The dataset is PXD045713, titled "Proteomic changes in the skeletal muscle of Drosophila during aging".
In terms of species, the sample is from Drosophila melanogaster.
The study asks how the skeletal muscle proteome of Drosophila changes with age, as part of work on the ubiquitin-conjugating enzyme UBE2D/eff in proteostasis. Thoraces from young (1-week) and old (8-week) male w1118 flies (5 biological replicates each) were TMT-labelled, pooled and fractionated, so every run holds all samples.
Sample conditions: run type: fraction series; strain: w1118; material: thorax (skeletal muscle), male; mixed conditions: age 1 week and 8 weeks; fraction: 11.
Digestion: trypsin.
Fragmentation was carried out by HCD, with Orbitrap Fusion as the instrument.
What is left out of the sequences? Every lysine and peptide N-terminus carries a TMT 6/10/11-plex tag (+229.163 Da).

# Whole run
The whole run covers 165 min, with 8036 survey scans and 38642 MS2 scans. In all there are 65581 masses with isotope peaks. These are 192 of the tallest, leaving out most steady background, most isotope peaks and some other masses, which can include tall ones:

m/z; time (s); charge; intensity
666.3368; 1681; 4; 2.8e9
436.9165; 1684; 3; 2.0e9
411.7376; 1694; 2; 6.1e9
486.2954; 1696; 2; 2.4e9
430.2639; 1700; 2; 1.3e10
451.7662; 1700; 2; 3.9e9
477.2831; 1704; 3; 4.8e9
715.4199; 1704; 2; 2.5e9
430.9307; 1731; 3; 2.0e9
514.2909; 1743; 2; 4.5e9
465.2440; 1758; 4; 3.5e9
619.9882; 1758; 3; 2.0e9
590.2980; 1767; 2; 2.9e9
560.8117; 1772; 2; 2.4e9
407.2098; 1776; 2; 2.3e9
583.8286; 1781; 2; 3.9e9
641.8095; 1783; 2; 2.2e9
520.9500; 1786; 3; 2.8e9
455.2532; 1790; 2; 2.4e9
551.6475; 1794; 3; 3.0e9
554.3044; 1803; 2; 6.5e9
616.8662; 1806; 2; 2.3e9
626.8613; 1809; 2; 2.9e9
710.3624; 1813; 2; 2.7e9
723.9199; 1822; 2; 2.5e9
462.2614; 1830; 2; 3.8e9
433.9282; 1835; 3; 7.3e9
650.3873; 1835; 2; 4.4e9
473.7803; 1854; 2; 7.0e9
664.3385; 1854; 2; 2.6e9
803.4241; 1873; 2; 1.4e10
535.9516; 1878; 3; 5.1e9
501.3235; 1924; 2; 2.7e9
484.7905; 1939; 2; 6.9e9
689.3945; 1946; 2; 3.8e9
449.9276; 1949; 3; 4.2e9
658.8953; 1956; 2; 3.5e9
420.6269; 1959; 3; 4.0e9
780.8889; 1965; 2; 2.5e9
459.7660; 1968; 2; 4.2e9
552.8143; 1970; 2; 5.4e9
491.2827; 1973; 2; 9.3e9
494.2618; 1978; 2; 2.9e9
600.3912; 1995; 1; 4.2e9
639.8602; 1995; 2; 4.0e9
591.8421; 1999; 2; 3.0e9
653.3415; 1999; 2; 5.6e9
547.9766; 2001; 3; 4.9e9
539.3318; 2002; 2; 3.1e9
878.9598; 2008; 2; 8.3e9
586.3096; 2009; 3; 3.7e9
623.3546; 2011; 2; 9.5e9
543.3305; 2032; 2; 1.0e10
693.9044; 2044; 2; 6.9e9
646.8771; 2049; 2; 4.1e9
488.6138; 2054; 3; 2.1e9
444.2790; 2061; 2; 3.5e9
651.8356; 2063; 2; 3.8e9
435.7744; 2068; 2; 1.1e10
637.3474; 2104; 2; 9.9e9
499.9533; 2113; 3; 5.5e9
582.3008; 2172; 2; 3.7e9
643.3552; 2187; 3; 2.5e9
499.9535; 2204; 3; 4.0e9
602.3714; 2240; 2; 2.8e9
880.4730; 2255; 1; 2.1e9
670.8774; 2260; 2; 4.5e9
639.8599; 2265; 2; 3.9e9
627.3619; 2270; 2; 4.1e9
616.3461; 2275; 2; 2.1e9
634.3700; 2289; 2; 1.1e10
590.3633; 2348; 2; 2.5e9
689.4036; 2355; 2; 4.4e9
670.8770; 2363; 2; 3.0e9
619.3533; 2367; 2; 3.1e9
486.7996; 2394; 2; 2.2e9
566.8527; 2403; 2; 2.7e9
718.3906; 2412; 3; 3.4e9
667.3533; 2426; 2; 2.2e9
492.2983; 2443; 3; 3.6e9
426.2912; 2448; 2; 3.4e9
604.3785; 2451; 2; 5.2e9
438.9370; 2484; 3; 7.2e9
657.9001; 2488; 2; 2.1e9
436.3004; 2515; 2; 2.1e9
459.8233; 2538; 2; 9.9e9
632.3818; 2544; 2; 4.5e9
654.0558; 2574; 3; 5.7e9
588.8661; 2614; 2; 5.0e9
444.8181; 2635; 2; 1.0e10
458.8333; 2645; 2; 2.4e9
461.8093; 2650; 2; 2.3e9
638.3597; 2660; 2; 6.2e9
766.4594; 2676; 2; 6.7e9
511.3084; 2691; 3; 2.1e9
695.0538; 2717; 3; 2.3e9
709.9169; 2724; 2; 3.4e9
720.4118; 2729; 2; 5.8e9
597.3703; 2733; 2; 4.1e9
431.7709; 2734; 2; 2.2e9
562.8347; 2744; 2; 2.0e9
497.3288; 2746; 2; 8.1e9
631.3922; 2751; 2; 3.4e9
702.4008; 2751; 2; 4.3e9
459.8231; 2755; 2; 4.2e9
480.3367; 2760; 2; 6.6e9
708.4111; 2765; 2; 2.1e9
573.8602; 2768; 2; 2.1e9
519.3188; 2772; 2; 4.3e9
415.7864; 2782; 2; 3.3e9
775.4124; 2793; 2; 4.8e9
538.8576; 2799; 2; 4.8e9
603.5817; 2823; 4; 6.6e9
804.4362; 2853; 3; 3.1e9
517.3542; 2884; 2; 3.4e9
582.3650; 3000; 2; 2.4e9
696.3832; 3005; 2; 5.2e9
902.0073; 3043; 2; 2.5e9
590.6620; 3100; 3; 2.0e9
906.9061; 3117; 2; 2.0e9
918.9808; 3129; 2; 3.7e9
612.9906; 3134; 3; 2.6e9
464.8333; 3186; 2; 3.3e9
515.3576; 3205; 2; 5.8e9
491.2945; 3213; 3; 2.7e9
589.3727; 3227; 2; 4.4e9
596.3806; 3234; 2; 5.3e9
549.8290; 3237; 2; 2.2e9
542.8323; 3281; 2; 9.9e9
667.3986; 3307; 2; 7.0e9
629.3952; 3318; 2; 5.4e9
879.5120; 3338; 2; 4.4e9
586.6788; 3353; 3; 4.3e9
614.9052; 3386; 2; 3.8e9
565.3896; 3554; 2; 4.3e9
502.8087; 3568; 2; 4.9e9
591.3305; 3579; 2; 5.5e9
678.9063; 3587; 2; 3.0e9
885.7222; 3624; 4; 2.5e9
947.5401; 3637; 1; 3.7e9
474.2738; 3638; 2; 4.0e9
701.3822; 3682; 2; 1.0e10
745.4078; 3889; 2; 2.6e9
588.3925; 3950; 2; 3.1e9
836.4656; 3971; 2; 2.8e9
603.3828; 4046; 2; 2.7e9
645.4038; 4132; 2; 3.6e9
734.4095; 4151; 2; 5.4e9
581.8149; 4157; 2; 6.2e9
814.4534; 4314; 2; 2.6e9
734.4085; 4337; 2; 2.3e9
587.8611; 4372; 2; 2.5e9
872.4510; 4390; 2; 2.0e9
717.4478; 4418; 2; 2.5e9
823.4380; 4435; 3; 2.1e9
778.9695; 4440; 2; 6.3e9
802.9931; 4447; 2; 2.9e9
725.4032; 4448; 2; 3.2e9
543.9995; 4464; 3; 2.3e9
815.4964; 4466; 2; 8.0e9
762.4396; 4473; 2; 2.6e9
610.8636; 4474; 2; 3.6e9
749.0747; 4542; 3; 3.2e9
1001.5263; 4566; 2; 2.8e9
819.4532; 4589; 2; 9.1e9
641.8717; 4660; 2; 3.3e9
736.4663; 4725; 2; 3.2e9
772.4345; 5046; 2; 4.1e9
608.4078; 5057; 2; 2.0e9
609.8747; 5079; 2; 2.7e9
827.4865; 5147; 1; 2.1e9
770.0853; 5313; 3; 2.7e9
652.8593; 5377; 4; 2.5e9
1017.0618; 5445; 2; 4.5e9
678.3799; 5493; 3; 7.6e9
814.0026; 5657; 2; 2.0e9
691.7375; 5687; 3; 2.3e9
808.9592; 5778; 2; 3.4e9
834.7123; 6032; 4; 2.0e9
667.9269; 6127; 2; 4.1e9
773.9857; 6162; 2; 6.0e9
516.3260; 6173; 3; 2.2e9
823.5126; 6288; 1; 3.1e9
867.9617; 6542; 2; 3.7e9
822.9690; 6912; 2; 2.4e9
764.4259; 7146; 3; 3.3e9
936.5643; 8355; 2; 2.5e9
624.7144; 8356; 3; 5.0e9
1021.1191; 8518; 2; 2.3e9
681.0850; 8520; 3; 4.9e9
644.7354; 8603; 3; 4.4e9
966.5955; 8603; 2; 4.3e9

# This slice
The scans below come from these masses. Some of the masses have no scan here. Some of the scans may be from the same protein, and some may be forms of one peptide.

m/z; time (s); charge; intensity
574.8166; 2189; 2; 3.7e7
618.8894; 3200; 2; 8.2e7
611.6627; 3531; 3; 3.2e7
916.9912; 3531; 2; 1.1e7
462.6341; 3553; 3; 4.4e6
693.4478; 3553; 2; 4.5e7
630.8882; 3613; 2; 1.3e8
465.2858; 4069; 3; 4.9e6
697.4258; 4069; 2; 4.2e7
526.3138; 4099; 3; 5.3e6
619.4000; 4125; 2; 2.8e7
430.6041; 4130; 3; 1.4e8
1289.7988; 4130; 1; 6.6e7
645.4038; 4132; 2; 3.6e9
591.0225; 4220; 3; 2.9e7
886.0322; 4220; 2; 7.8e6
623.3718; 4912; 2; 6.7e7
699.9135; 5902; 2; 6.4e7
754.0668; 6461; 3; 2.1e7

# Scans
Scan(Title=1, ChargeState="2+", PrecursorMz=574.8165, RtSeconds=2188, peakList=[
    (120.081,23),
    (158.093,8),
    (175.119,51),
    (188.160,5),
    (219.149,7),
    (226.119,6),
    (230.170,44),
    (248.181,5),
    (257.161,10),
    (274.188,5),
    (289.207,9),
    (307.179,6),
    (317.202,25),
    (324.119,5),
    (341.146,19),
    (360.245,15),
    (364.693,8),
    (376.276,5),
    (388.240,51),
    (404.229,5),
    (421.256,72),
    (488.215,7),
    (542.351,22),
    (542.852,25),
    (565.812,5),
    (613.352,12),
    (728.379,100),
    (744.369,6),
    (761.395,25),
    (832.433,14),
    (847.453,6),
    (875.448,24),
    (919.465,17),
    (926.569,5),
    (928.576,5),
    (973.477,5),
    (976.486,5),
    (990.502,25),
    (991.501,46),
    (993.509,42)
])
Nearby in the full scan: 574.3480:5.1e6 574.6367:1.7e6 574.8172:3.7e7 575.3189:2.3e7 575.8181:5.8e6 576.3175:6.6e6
Match: SAPQDFVR
Probability correct: 99%
Next best: none found
Source protein: FMRFamide-related peptides (FMRFa, P10552)
Fragment assignments:
120.081,Imm-F
158.093,y1-NH3
175.119,y1
226.119,int(PQ)
230.170,whole tag
257.161,y2-NH3
274.188,y2
289.207,a1
317.202,b1
341.146,int(PQD)
360.245,a2
388.240,b2
404.229,y3-NH3
421.256,y3
488.215,int(PQDF)
565.812,precursor-H2O^2
613.352,b4
728.379,b5
744.369,y6-NH3
761.395,y6
832.433,y7
847.453,a6
875.448,b6

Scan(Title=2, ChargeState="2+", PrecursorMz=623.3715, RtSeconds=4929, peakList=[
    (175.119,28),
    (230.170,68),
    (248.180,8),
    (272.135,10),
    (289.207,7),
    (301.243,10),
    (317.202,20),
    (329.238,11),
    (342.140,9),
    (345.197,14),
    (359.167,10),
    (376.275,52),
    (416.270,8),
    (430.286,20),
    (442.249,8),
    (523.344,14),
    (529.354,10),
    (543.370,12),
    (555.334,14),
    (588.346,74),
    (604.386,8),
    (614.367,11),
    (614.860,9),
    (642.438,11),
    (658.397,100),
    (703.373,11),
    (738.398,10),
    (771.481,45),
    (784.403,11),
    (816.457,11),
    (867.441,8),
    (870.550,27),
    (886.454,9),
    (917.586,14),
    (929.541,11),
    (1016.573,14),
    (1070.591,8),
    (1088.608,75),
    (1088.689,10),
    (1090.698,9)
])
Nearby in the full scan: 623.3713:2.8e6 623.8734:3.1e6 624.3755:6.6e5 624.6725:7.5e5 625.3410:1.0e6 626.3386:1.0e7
Match: SLLDLVSNR
Probability correct: 99%
Next best: none found
Source protein: HDC01001 (Sfp26Ad, Q6IHT7)
Fragment assignments:
175.119,y1
230.170,whole tag
272.135,y2-NH3
289.207,a1
317.202,b1
359.167,y3-NH3
430.286,b2
543.370,b3
588.346,y5
614.367,precursor-H2O^2
614.860,precursor-NH3^2
658.397,b4
703.373,y6
771.481,b5
816.457,y7
870.550,b6
929.541,y8
Apparently also in the isolation window: VSLLIDK, 2+, precursor 623.41. Ions: y1 376.275, b2 416.270, b3 529.354, y3 604.386, b4 642.438, y6 917.586

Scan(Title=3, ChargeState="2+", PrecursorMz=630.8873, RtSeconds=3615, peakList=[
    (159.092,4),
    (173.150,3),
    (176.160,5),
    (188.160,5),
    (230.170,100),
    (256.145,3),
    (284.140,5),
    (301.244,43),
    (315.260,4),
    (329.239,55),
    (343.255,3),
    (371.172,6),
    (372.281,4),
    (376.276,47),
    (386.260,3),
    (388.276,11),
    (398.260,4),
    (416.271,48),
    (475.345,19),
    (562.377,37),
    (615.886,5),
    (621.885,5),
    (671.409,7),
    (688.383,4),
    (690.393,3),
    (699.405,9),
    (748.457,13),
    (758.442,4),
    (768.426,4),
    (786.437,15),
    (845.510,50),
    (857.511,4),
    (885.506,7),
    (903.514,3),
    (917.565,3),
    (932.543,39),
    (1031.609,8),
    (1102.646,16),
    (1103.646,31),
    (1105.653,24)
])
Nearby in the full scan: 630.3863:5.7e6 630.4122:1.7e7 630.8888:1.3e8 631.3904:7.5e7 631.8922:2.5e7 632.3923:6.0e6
Match: VSPWSVK
Probability correct: 99%
Next best: none found
Source protein: Large ribosomal subunit protein eL14 (RpL14, P55841)
Fragment assignments:
159.092,Imm-W
230.170,whole tag
256.145,int(PW-CO)
284.140,int(PW)
301.244,a1
329.239,b1
371.172,int(SPW)
376.276,y1
388.276,a2
398.260,b2-H2O
416.271,b2
475.345,y2
562.377,y3
621.885,precursor-H2O^2
671.409,a4
699.405,b4
748.457,y4
758.442,a5
768.426,b5-H2O
786.437,b5
845.510,y5
857.511,a6
885.506,b6
932.543,y6

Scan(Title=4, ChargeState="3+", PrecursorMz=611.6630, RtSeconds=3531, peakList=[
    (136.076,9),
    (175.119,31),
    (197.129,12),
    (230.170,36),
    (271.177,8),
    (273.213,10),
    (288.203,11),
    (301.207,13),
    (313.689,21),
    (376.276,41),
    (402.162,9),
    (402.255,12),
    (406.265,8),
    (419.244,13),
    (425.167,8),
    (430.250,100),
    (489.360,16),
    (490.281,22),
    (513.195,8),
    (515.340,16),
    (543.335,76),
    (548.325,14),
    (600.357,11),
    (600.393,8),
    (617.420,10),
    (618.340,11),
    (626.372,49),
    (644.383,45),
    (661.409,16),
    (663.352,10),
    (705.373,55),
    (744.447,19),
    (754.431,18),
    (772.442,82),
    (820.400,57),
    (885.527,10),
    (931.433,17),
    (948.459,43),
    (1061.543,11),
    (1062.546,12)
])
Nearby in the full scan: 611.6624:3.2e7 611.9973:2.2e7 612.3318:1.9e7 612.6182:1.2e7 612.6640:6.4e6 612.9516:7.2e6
Match: AEITQIQDSQAMIR
Probability correct: 99%
Next best: none found
Source protein: ER membrane protein complex subunit 3 (EMC3, Q9VKR0)
Fragment assignments:
175.119,y1
230.170,whole tag
271.177,y2-NH3
273.213,a1
288.203,y2
301.207,b1
402.162,int(DSQA)
402.255,a2
419.244,y3
430.250,b2
490.281,y4
515.340,a3
543.335,b3
618.340,y5
626.372,b4-H2O
644.383,b4
705.373,y6
744.447,a5
754.431,b5-H2O
772.442,b5
820.400,y7
885.527,b6
931.433,y8-NH3
948.459,y8
1061.543,y9
1062.546,y9 13C

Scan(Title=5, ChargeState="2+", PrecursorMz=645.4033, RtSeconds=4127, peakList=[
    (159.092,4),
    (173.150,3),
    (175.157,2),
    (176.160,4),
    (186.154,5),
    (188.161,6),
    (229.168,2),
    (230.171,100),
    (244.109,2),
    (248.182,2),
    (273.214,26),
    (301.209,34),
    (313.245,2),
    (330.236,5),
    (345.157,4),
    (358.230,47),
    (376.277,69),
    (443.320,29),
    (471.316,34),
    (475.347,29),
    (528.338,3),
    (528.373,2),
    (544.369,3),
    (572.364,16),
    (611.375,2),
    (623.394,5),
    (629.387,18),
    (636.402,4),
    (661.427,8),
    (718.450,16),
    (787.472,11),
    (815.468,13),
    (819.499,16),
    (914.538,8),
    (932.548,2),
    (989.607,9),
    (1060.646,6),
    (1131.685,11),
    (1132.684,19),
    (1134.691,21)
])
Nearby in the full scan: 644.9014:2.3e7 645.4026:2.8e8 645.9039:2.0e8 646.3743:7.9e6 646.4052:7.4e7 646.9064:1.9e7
Match: AGITGWVK
Probability correct: 99%
Next best: none found
Source protein: acylphosphatase (BcDNA:RH62365, Q9VMR9)
Fragment assignments:
159.092,Imm-W
230.171,whole tag
244.109,int(GW)
273.214,a1
301.209,b1
330.236,a2
345.157,int(TGW)
358.230,b2
376.277,y1
443.320,a3
471.316,b3
475.347,y2
544.369,a4
572.364,b4
611.375,b5-H2O
629.387,b5
636.402,precursor-H2O^2
661.427,y3
718.450,y4
787.472,a6
815.468,b6
819.499,y5
914.538,b7
989.607,y7

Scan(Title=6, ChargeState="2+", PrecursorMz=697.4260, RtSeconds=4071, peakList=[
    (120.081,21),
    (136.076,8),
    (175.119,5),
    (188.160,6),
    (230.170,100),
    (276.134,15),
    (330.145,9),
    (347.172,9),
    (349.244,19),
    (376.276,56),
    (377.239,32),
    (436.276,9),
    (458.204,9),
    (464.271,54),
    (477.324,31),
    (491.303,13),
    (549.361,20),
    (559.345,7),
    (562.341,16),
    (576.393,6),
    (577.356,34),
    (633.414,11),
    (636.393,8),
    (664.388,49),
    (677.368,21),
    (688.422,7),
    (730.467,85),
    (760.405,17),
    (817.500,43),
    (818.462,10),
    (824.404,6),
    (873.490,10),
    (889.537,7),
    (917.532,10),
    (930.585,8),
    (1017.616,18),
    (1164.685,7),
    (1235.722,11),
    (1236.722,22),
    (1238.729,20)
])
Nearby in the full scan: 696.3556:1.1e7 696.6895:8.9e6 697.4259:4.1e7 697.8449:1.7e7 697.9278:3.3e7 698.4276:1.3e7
Match: FSISPGVTK
Probability correct: 99%
Next best: none found
Source protein: Cuticular protein 76Bd, isoform C (Cpr76Bd, M9PFX4)
Fragment assignments:
120.081,Imm-F
230.170,whole tag
349.244,a1
376.276,y1
377.239,b1
436.276,a2
464.271,b2
477.324,y2
549.361,a3
559.345,b3-H2O
576.393,y3
577.356,b3
633.414,y4
636.393,a4
664.388,b4
688.422,precursor-H2O^2
730.467,y5
817.500,y6
818.462,b6
889.537,a7
917.532,b7
930.585,y7
1017.616,y8

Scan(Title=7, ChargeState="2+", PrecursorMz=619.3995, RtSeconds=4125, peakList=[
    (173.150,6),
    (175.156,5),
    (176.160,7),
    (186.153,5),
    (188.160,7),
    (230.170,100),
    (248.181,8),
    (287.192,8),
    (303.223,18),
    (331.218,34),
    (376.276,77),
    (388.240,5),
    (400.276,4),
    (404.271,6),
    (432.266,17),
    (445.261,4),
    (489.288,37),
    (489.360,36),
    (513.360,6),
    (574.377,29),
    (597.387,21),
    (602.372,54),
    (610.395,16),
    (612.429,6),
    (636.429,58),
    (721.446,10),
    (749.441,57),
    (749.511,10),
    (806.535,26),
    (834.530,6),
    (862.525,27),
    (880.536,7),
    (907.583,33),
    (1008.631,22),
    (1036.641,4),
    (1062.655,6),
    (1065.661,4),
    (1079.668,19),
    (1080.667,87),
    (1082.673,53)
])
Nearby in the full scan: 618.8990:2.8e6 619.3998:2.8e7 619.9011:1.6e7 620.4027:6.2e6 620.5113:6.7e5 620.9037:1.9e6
Match: TTGIFIK
Probability correct: 99%
Next best: none found
Source protein: Inactivation-no-after-potential D protein (inaD, Q24008)
Fragment assignments:
230.170,whole tag
303.223,a1
331.218,b1
376.276,y1
404.271,a2
432.266,b2
489.288,b3
489.360,y2
574.377,a4
602.372,b4
610.395,precursor-H2O^2
636.429,y3
721.446,a5
749.441,b5
749.511,y4
806.535,y5
834.530,a6
862.525,b6
907.583,y6

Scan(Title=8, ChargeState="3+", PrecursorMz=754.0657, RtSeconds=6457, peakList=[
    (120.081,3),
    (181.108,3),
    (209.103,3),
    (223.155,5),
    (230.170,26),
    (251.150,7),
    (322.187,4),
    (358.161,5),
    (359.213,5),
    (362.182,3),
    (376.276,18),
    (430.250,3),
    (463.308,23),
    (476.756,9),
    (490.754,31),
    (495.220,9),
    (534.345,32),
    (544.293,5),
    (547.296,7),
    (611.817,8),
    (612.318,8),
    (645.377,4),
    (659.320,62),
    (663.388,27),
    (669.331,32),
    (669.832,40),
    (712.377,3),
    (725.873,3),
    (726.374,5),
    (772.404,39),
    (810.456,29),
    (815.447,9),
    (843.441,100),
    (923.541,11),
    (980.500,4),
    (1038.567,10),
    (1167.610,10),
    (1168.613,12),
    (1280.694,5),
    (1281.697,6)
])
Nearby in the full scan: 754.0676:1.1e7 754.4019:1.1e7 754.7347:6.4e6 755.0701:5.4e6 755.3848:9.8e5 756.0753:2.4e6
Match: EANDLAHLEDLFEASK
Probability correct: 99%
Next best: none found
Source protein: DNA ligase (DNAlig3, Q9VG84)
Fragment assignments:
120.081,Imm-F
181.108,int(AH-CO)
209.103,int(AH)
223.155,y2-H2O^2
230.170,whole tag
251.150,int(HL)
322.187,int(LAH)
358.161,int(LED)
359.213,b1
376.276,y1
430.250,b2
463.308,y2
490.754,b7^2
495.220,int(HLED)
534.345,y3
544.293,b3
547.296,b8^2
611.817,b9^2
612.318,b9^2 13C
645.377,y4-H2O
659.320,b4
663.388,y4
669.331,b10^2
669.832,b10^2 13C
725.873,b11^2
726.374,b11^2 13C
772.404,b5
810.456,y5
815.447,a6
843.441,b6
923.541,y6
980.500,b7
1038.567,y7
1167.610,y8
1168.613,y8 13C
1280.694,y9
1281.697,y9 13C

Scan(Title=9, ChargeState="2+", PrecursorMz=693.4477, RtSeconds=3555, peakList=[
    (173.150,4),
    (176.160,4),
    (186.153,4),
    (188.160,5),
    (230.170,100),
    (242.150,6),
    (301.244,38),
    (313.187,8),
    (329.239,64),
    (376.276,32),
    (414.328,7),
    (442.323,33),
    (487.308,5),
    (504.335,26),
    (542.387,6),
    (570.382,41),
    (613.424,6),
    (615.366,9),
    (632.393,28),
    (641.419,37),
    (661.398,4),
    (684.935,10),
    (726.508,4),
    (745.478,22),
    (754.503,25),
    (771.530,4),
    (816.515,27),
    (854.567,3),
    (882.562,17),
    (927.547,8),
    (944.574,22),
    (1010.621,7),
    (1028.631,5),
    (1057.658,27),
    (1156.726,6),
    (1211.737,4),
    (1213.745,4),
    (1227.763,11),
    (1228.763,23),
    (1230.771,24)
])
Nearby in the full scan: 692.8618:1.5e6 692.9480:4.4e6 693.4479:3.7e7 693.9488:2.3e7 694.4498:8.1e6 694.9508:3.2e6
Match: VIQALQQK
Probability correct: 99%
Next best: none found
Source protein: MIP04818p (CG14786-RA, C3KGM3)
Fragment assignments:
230.170,whole tag
242.150,int(IQ)
301.244,a1
313.187,int(IQA)
329.239,b1
376.276,y1
414.328,a2
442.323,b2
487.308,y2-NH3
504.335,y2
542.387,a3
570.382,b3
613.424,a4
615.366,y3-NH3
632.393,y3
641.419,b4
684.935,precursor-NH3^2
726.508,a5
745.478,y4
754.503,b5
816.515,y5
854.567,a6
882.562,b6
927.547,y6-NH3
944.574,y6
1010.621,b7
1057.658,y7

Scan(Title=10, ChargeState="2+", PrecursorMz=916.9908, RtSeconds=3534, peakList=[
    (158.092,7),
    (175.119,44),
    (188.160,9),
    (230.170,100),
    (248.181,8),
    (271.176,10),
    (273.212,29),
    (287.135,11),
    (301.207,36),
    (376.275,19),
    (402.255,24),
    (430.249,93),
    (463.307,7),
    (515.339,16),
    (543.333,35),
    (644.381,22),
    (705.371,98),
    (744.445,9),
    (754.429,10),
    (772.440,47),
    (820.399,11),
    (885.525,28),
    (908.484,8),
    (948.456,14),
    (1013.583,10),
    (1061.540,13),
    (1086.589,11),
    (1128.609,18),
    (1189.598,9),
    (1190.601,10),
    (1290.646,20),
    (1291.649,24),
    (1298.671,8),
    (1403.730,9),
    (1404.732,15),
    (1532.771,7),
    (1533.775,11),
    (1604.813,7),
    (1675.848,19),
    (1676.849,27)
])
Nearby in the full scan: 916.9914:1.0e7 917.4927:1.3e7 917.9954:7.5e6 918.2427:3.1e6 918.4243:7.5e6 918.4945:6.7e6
The same neutral mass as scan 4, in a different charge state and at about the same time. Recurring here: scan 4's b4, b5, b6, y1, y6, y7, y8 and y9.
Match: AEITQIQDSQAMIR
Probability correct: 99%
Next best: none found
Source protein: ER membrane protein complex subunit 3 (EMC3, Q9VKR0)
Fragment assignments:
158.092,y1-NH3
175.119,y1
230.170,whole tag
271.176,y2-NH3
273.212,a1
287.135,int(SQA)
301.207,b1
402.255,a2
430.249,b2
515.339,a3
543.333,b3
644.381,b4
705.371,y6
744.445,a5
754.429,b5-H2O
772.440,b5
820.399,y7
885.525,b6
908.484,precursor-NH3^2
948.456,y8
1013.583,b7
1061.540,y9
1128.609,b8
1189.598,y10
1190.601,y10 13C
1290.646,y11
1291.649,y11 13C
1403.730,y12
1404.732,y12 13C
1532.771,y13
1533.775,y13 13C

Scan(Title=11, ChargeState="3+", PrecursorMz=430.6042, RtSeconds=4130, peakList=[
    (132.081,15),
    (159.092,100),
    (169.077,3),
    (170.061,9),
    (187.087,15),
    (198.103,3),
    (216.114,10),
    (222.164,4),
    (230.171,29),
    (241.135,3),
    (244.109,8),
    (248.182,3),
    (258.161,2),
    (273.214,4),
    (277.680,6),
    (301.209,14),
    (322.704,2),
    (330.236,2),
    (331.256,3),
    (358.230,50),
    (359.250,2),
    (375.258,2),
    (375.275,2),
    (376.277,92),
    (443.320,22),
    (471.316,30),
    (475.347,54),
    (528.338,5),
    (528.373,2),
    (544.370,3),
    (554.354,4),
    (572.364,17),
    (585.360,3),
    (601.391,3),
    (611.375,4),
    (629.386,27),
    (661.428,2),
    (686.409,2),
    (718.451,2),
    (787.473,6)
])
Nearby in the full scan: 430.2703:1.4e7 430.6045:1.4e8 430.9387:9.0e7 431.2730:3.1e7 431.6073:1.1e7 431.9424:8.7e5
Same neutral mass as scan 5, in a different charge state and at about the same time. The peaks in common include scan 5's b2, b3, b4, b5, y1, y2, y3 and y4.
Match: AGITGWVK
Probability correct: 99%
Next best: none found
Source protein: acylphosphatase (BcDNA:RH62365, Q9VMR9)
Fragment assignments:
159.092,Imm-W
216.114,int(GW-CO)
230.171,whole tag
244.109,int(GW)
273.214,a1
301.209,b1
322.704,y3-NH3^2
330.236,a2
358.230,b2
359.250,y1-NH3
376.277,y1
443.320,a3
471.316,b3
475.347,y2
544.370,a4
554.354,b4-H2O
572.364,b4
601.391,a5
611.375,b5-H2O
629.386,b5
661.428,y3
718.451,y4

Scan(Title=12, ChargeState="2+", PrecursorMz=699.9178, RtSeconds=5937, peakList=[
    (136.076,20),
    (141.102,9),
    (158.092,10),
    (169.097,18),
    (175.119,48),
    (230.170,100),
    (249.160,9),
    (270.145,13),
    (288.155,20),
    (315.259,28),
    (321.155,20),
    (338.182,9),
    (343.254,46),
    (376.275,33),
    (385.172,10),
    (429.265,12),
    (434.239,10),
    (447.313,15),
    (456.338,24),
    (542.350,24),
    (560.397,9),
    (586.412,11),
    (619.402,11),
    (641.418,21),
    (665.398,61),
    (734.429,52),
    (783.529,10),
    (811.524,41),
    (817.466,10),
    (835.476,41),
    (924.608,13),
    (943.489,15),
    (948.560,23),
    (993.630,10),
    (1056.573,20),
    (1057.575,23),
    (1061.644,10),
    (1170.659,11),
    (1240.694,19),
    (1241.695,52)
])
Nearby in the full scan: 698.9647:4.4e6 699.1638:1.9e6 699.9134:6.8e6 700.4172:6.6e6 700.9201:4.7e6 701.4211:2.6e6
Match: LLYDTILYR
Probability correct: 90%
Next best: none found
Source protein: GH14121p (Dmel\CG8043, Q9VHN4)
Fragment assignments:
136.076,Imm-Y
158.092,y1-NH3
175.119,y1
230.170,whole tag
315.259,a1
321.155,y2-NH3
338.182,y2
343.254,b1
434.239,y3-NH3
456.338,b2
619.402,b3
665.398,y5
734.429,b4
817.466,b5-H2O
835.476,b5
943.489,y7
948.560,b6
1056.573,y8
1057.575,y8 13C
1061.644,b7

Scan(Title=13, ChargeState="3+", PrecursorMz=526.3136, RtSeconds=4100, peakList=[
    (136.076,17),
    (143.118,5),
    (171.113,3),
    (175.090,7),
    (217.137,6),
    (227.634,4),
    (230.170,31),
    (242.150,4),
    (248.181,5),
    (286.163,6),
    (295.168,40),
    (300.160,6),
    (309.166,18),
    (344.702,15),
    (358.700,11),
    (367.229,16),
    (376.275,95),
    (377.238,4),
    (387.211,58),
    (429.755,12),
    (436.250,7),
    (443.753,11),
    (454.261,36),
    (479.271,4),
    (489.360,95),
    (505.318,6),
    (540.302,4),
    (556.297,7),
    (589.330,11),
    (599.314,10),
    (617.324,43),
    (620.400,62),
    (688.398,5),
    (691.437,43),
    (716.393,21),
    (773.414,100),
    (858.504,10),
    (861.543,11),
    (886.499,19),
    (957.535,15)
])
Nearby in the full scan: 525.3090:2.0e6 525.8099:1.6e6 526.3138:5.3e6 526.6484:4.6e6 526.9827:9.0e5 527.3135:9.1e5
Match: HSYVGLAMLK
Probability correct: 99%
Next best: none found
Source protein: Neurexin 1 (Nrx-1, Q3KN41)
Fragment assignments:
136.076,Imm-Y
143.118,int(GL-CO)
171.113,int(GL)
227.634,b2^2
230.170,whole tag
242.150,int(GLA)
300.160,b3-H2O^2
309.166,b3^2
358.700,b4^2
367.229,b1
376.275,y1
387.211,b5^2
436.250,b2-H2O
443.753,b6^2
454.261,b2
479.271,b7^2
489.360,y2
589.330,a3
599.314,b3-H2O
617.324,b3
620.400,y3
688.398,a4
691.437,y4
716.393,b4
773.414,b5
858.504,a6
861.543,y6
886.499,b6
957.535,b7

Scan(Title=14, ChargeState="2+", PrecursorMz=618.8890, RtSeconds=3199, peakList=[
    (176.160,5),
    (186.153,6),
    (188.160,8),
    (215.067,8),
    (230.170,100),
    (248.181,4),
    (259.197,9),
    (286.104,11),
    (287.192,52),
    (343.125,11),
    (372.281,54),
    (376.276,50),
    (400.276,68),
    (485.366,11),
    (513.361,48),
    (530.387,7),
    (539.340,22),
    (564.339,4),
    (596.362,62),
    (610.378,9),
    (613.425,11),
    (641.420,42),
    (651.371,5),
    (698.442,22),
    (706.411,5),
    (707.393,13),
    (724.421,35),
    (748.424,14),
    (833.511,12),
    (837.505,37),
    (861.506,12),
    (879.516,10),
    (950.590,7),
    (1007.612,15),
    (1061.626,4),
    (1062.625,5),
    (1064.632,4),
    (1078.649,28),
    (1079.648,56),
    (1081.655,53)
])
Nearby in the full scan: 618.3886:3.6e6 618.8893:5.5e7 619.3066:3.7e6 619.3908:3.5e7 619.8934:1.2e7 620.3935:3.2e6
Match: GILQGYK
Probability correct: 35%
Next best: GLLQGYK, probability 30%; GIIQGYK, probability 30%
Source protein: Cell adhesion molecule Dscam2 (Dscam2, Q9VS29)
Fragment assignments (best match):
230.170,whole tag
259.197,a1
287.192,b1
372.281,a2
376.276,y1
400.276,b2
485.366,a3
513.361,b3
539.340,y2
596.362,y3
610.378,precursor-NH3^2
613.425,a4
641.420,b4
698.442,b5
706.411,y4-H2O
707.393,y4-NH3
724.421,y4
833.511,a6
837.505,y5
861.506,b6
950.590,y6

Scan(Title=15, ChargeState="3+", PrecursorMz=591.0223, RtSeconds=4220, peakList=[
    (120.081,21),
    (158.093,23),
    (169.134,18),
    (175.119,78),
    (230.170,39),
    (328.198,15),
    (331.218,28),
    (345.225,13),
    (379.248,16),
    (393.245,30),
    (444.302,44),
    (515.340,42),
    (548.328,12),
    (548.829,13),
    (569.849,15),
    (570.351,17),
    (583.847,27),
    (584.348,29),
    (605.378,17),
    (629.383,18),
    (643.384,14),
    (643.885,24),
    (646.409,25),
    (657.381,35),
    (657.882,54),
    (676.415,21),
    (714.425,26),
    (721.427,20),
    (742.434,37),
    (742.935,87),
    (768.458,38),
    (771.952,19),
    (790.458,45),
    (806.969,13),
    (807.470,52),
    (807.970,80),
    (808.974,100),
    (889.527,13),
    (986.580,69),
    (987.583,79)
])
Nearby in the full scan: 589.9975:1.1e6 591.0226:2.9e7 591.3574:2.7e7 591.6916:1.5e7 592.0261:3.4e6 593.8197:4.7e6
Match: TIANRPVNAFLGIR
Probability correct: 99%
Next best: none found
Source protein: Glutactin (Glt, P33438)
Fragment assignments:
120.081,Imm-F
158.093,y1-NH3
175.119,y1
230.170,whole tag
328.198,y3-NH3
331.218,b1
345.225,y3
393.245,b5^2
444.302,b2
515.340,b3
548.328,b8^2
548.829,b8^2 13C
583.847,b9^2
584.348,b9^2 13C
605.378,y5
629.383,b4
657.381,b10^2
657.882,b10^2 13C
676.415,y6
742.434,b12^2
768.458,b5-NH3
790.458,y7
889.527,y8
986.580,y9
987.583,y9 13C

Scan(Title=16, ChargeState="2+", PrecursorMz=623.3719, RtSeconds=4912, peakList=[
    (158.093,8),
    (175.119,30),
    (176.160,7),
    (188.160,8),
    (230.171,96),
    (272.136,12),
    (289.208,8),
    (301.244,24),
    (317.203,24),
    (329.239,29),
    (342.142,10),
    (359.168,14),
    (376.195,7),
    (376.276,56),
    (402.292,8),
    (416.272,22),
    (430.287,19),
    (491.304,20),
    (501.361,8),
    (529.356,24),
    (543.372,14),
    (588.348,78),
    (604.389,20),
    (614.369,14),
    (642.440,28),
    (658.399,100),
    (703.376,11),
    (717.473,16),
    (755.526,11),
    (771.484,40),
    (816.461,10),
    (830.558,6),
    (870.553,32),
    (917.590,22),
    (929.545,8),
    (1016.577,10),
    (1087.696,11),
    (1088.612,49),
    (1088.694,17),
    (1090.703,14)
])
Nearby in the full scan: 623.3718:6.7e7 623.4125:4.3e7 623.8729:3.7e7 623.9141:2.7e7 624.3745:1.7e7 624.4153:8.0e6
The same precursor as scan 2 and at about the same time. The peaks in common include that scan's b4, b5, b6, y1, y5, y6, y7 and y8.
Match: SLLDLVSNR
Probability correct: 99%
Next best: none found
Source protein: HDC01001 (Sfp26Ad, Q6IHT7)
Fragment assignments:
158.093,y1-NH3
175.119,y1
230.171,whole tag
272.136,y2-NH3
289.208,a1
317.203,b1
359.168,y3-NH3
376.195,y3
402.292,a2
430.287,b2
543.372,b3
588.348,y5
614.369,precursor-H2O^2
658.399,b4
703.376,y6
771.484,b5
816.461,y7
870.553,b6
929.545,y8
Apparently also in the isolation window: VSLLIDK, 2+, precursor 623.41. Ions: y1 376.276, b2 416.272, y2 491.304, b3 529.356, y3 604.389, b4 642.440, y4 717.473, b5 755.526, y5 830.558, y6 917.590

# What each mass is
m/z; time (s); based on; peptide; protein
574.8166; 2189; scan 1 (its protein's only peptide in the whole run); SAPQDFVR; FMRFa (rests on one peptide)
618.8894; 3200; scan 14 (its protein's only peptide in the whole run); GILQGYK (I or L uncertain); Dscam2 (rests on one peptide)
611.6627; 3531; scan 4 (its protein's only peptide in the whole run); AEITQIQDSQAMIR; EMC3 (rests on one peptide)
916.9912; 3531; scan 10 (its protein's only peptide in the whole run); AEITQIQDSQAMIR; EMC3 (rests on one peptide)
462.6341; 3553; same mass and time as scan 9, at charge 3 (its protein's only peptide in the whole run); VIQALQQK; MIP04818p (C3KGM3) (rests on one peptide)
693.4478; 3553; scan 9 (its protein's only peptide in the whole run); VIQALQQK; MIP04818p (C3KGM3) (rests on one peptide)
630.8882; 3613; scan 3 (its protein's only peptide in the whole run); VSPWSVK; RpL14 (rests on one peptide)
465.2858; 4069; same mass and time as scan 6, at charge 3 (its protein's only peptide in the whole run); FSISPGVTK; Cpr76Bd (rests on one peptide)
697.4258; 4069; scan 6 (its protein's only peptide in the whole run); FSISPGVTK; Cpr76Bd (rests on one peptide)
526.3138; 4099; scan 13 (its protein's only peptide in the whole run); HSYVGLAMLK; Nrx-1 (rests on one peptide)
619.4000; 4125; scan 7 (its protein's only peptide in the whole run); TTGIFIK; inaD (rests on one peptide)
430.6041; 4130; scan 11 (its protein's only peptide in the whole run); AGITGWVK; acylphosphatase (Q9VMR9) (rests on one peptide)
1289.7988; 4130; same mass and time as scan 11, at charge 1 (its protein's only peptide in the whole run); AGITGWVK; acylphosphatase (Q9VMR9) (rests on one peptide)
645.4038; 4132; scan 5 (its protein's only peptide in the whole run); AGITGWVK; acylphosphatase (Q9VMR9) (rests on one peptide)
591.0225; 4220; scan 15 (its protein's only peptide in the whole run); TIANRPVNAFLGIR; Glt (rests on one peptide)
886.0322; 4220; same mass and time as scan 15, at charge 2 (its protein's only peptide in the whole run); TIANRPVNAFLGIR; Glt (rests on one peptide)
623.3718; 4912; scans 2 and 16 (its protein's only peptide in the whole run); SLLDLVSNR; Sfp26Ad (rests on one peptide)
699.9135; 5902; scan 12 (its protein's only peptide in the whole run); LLYDTILYR; GH14121p (Q9VHN4) (rests on one peptide)
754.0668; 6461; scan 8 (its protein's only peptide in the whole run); EANDLAHLEDLFEASK; DNAlig3 (rests on one peptide)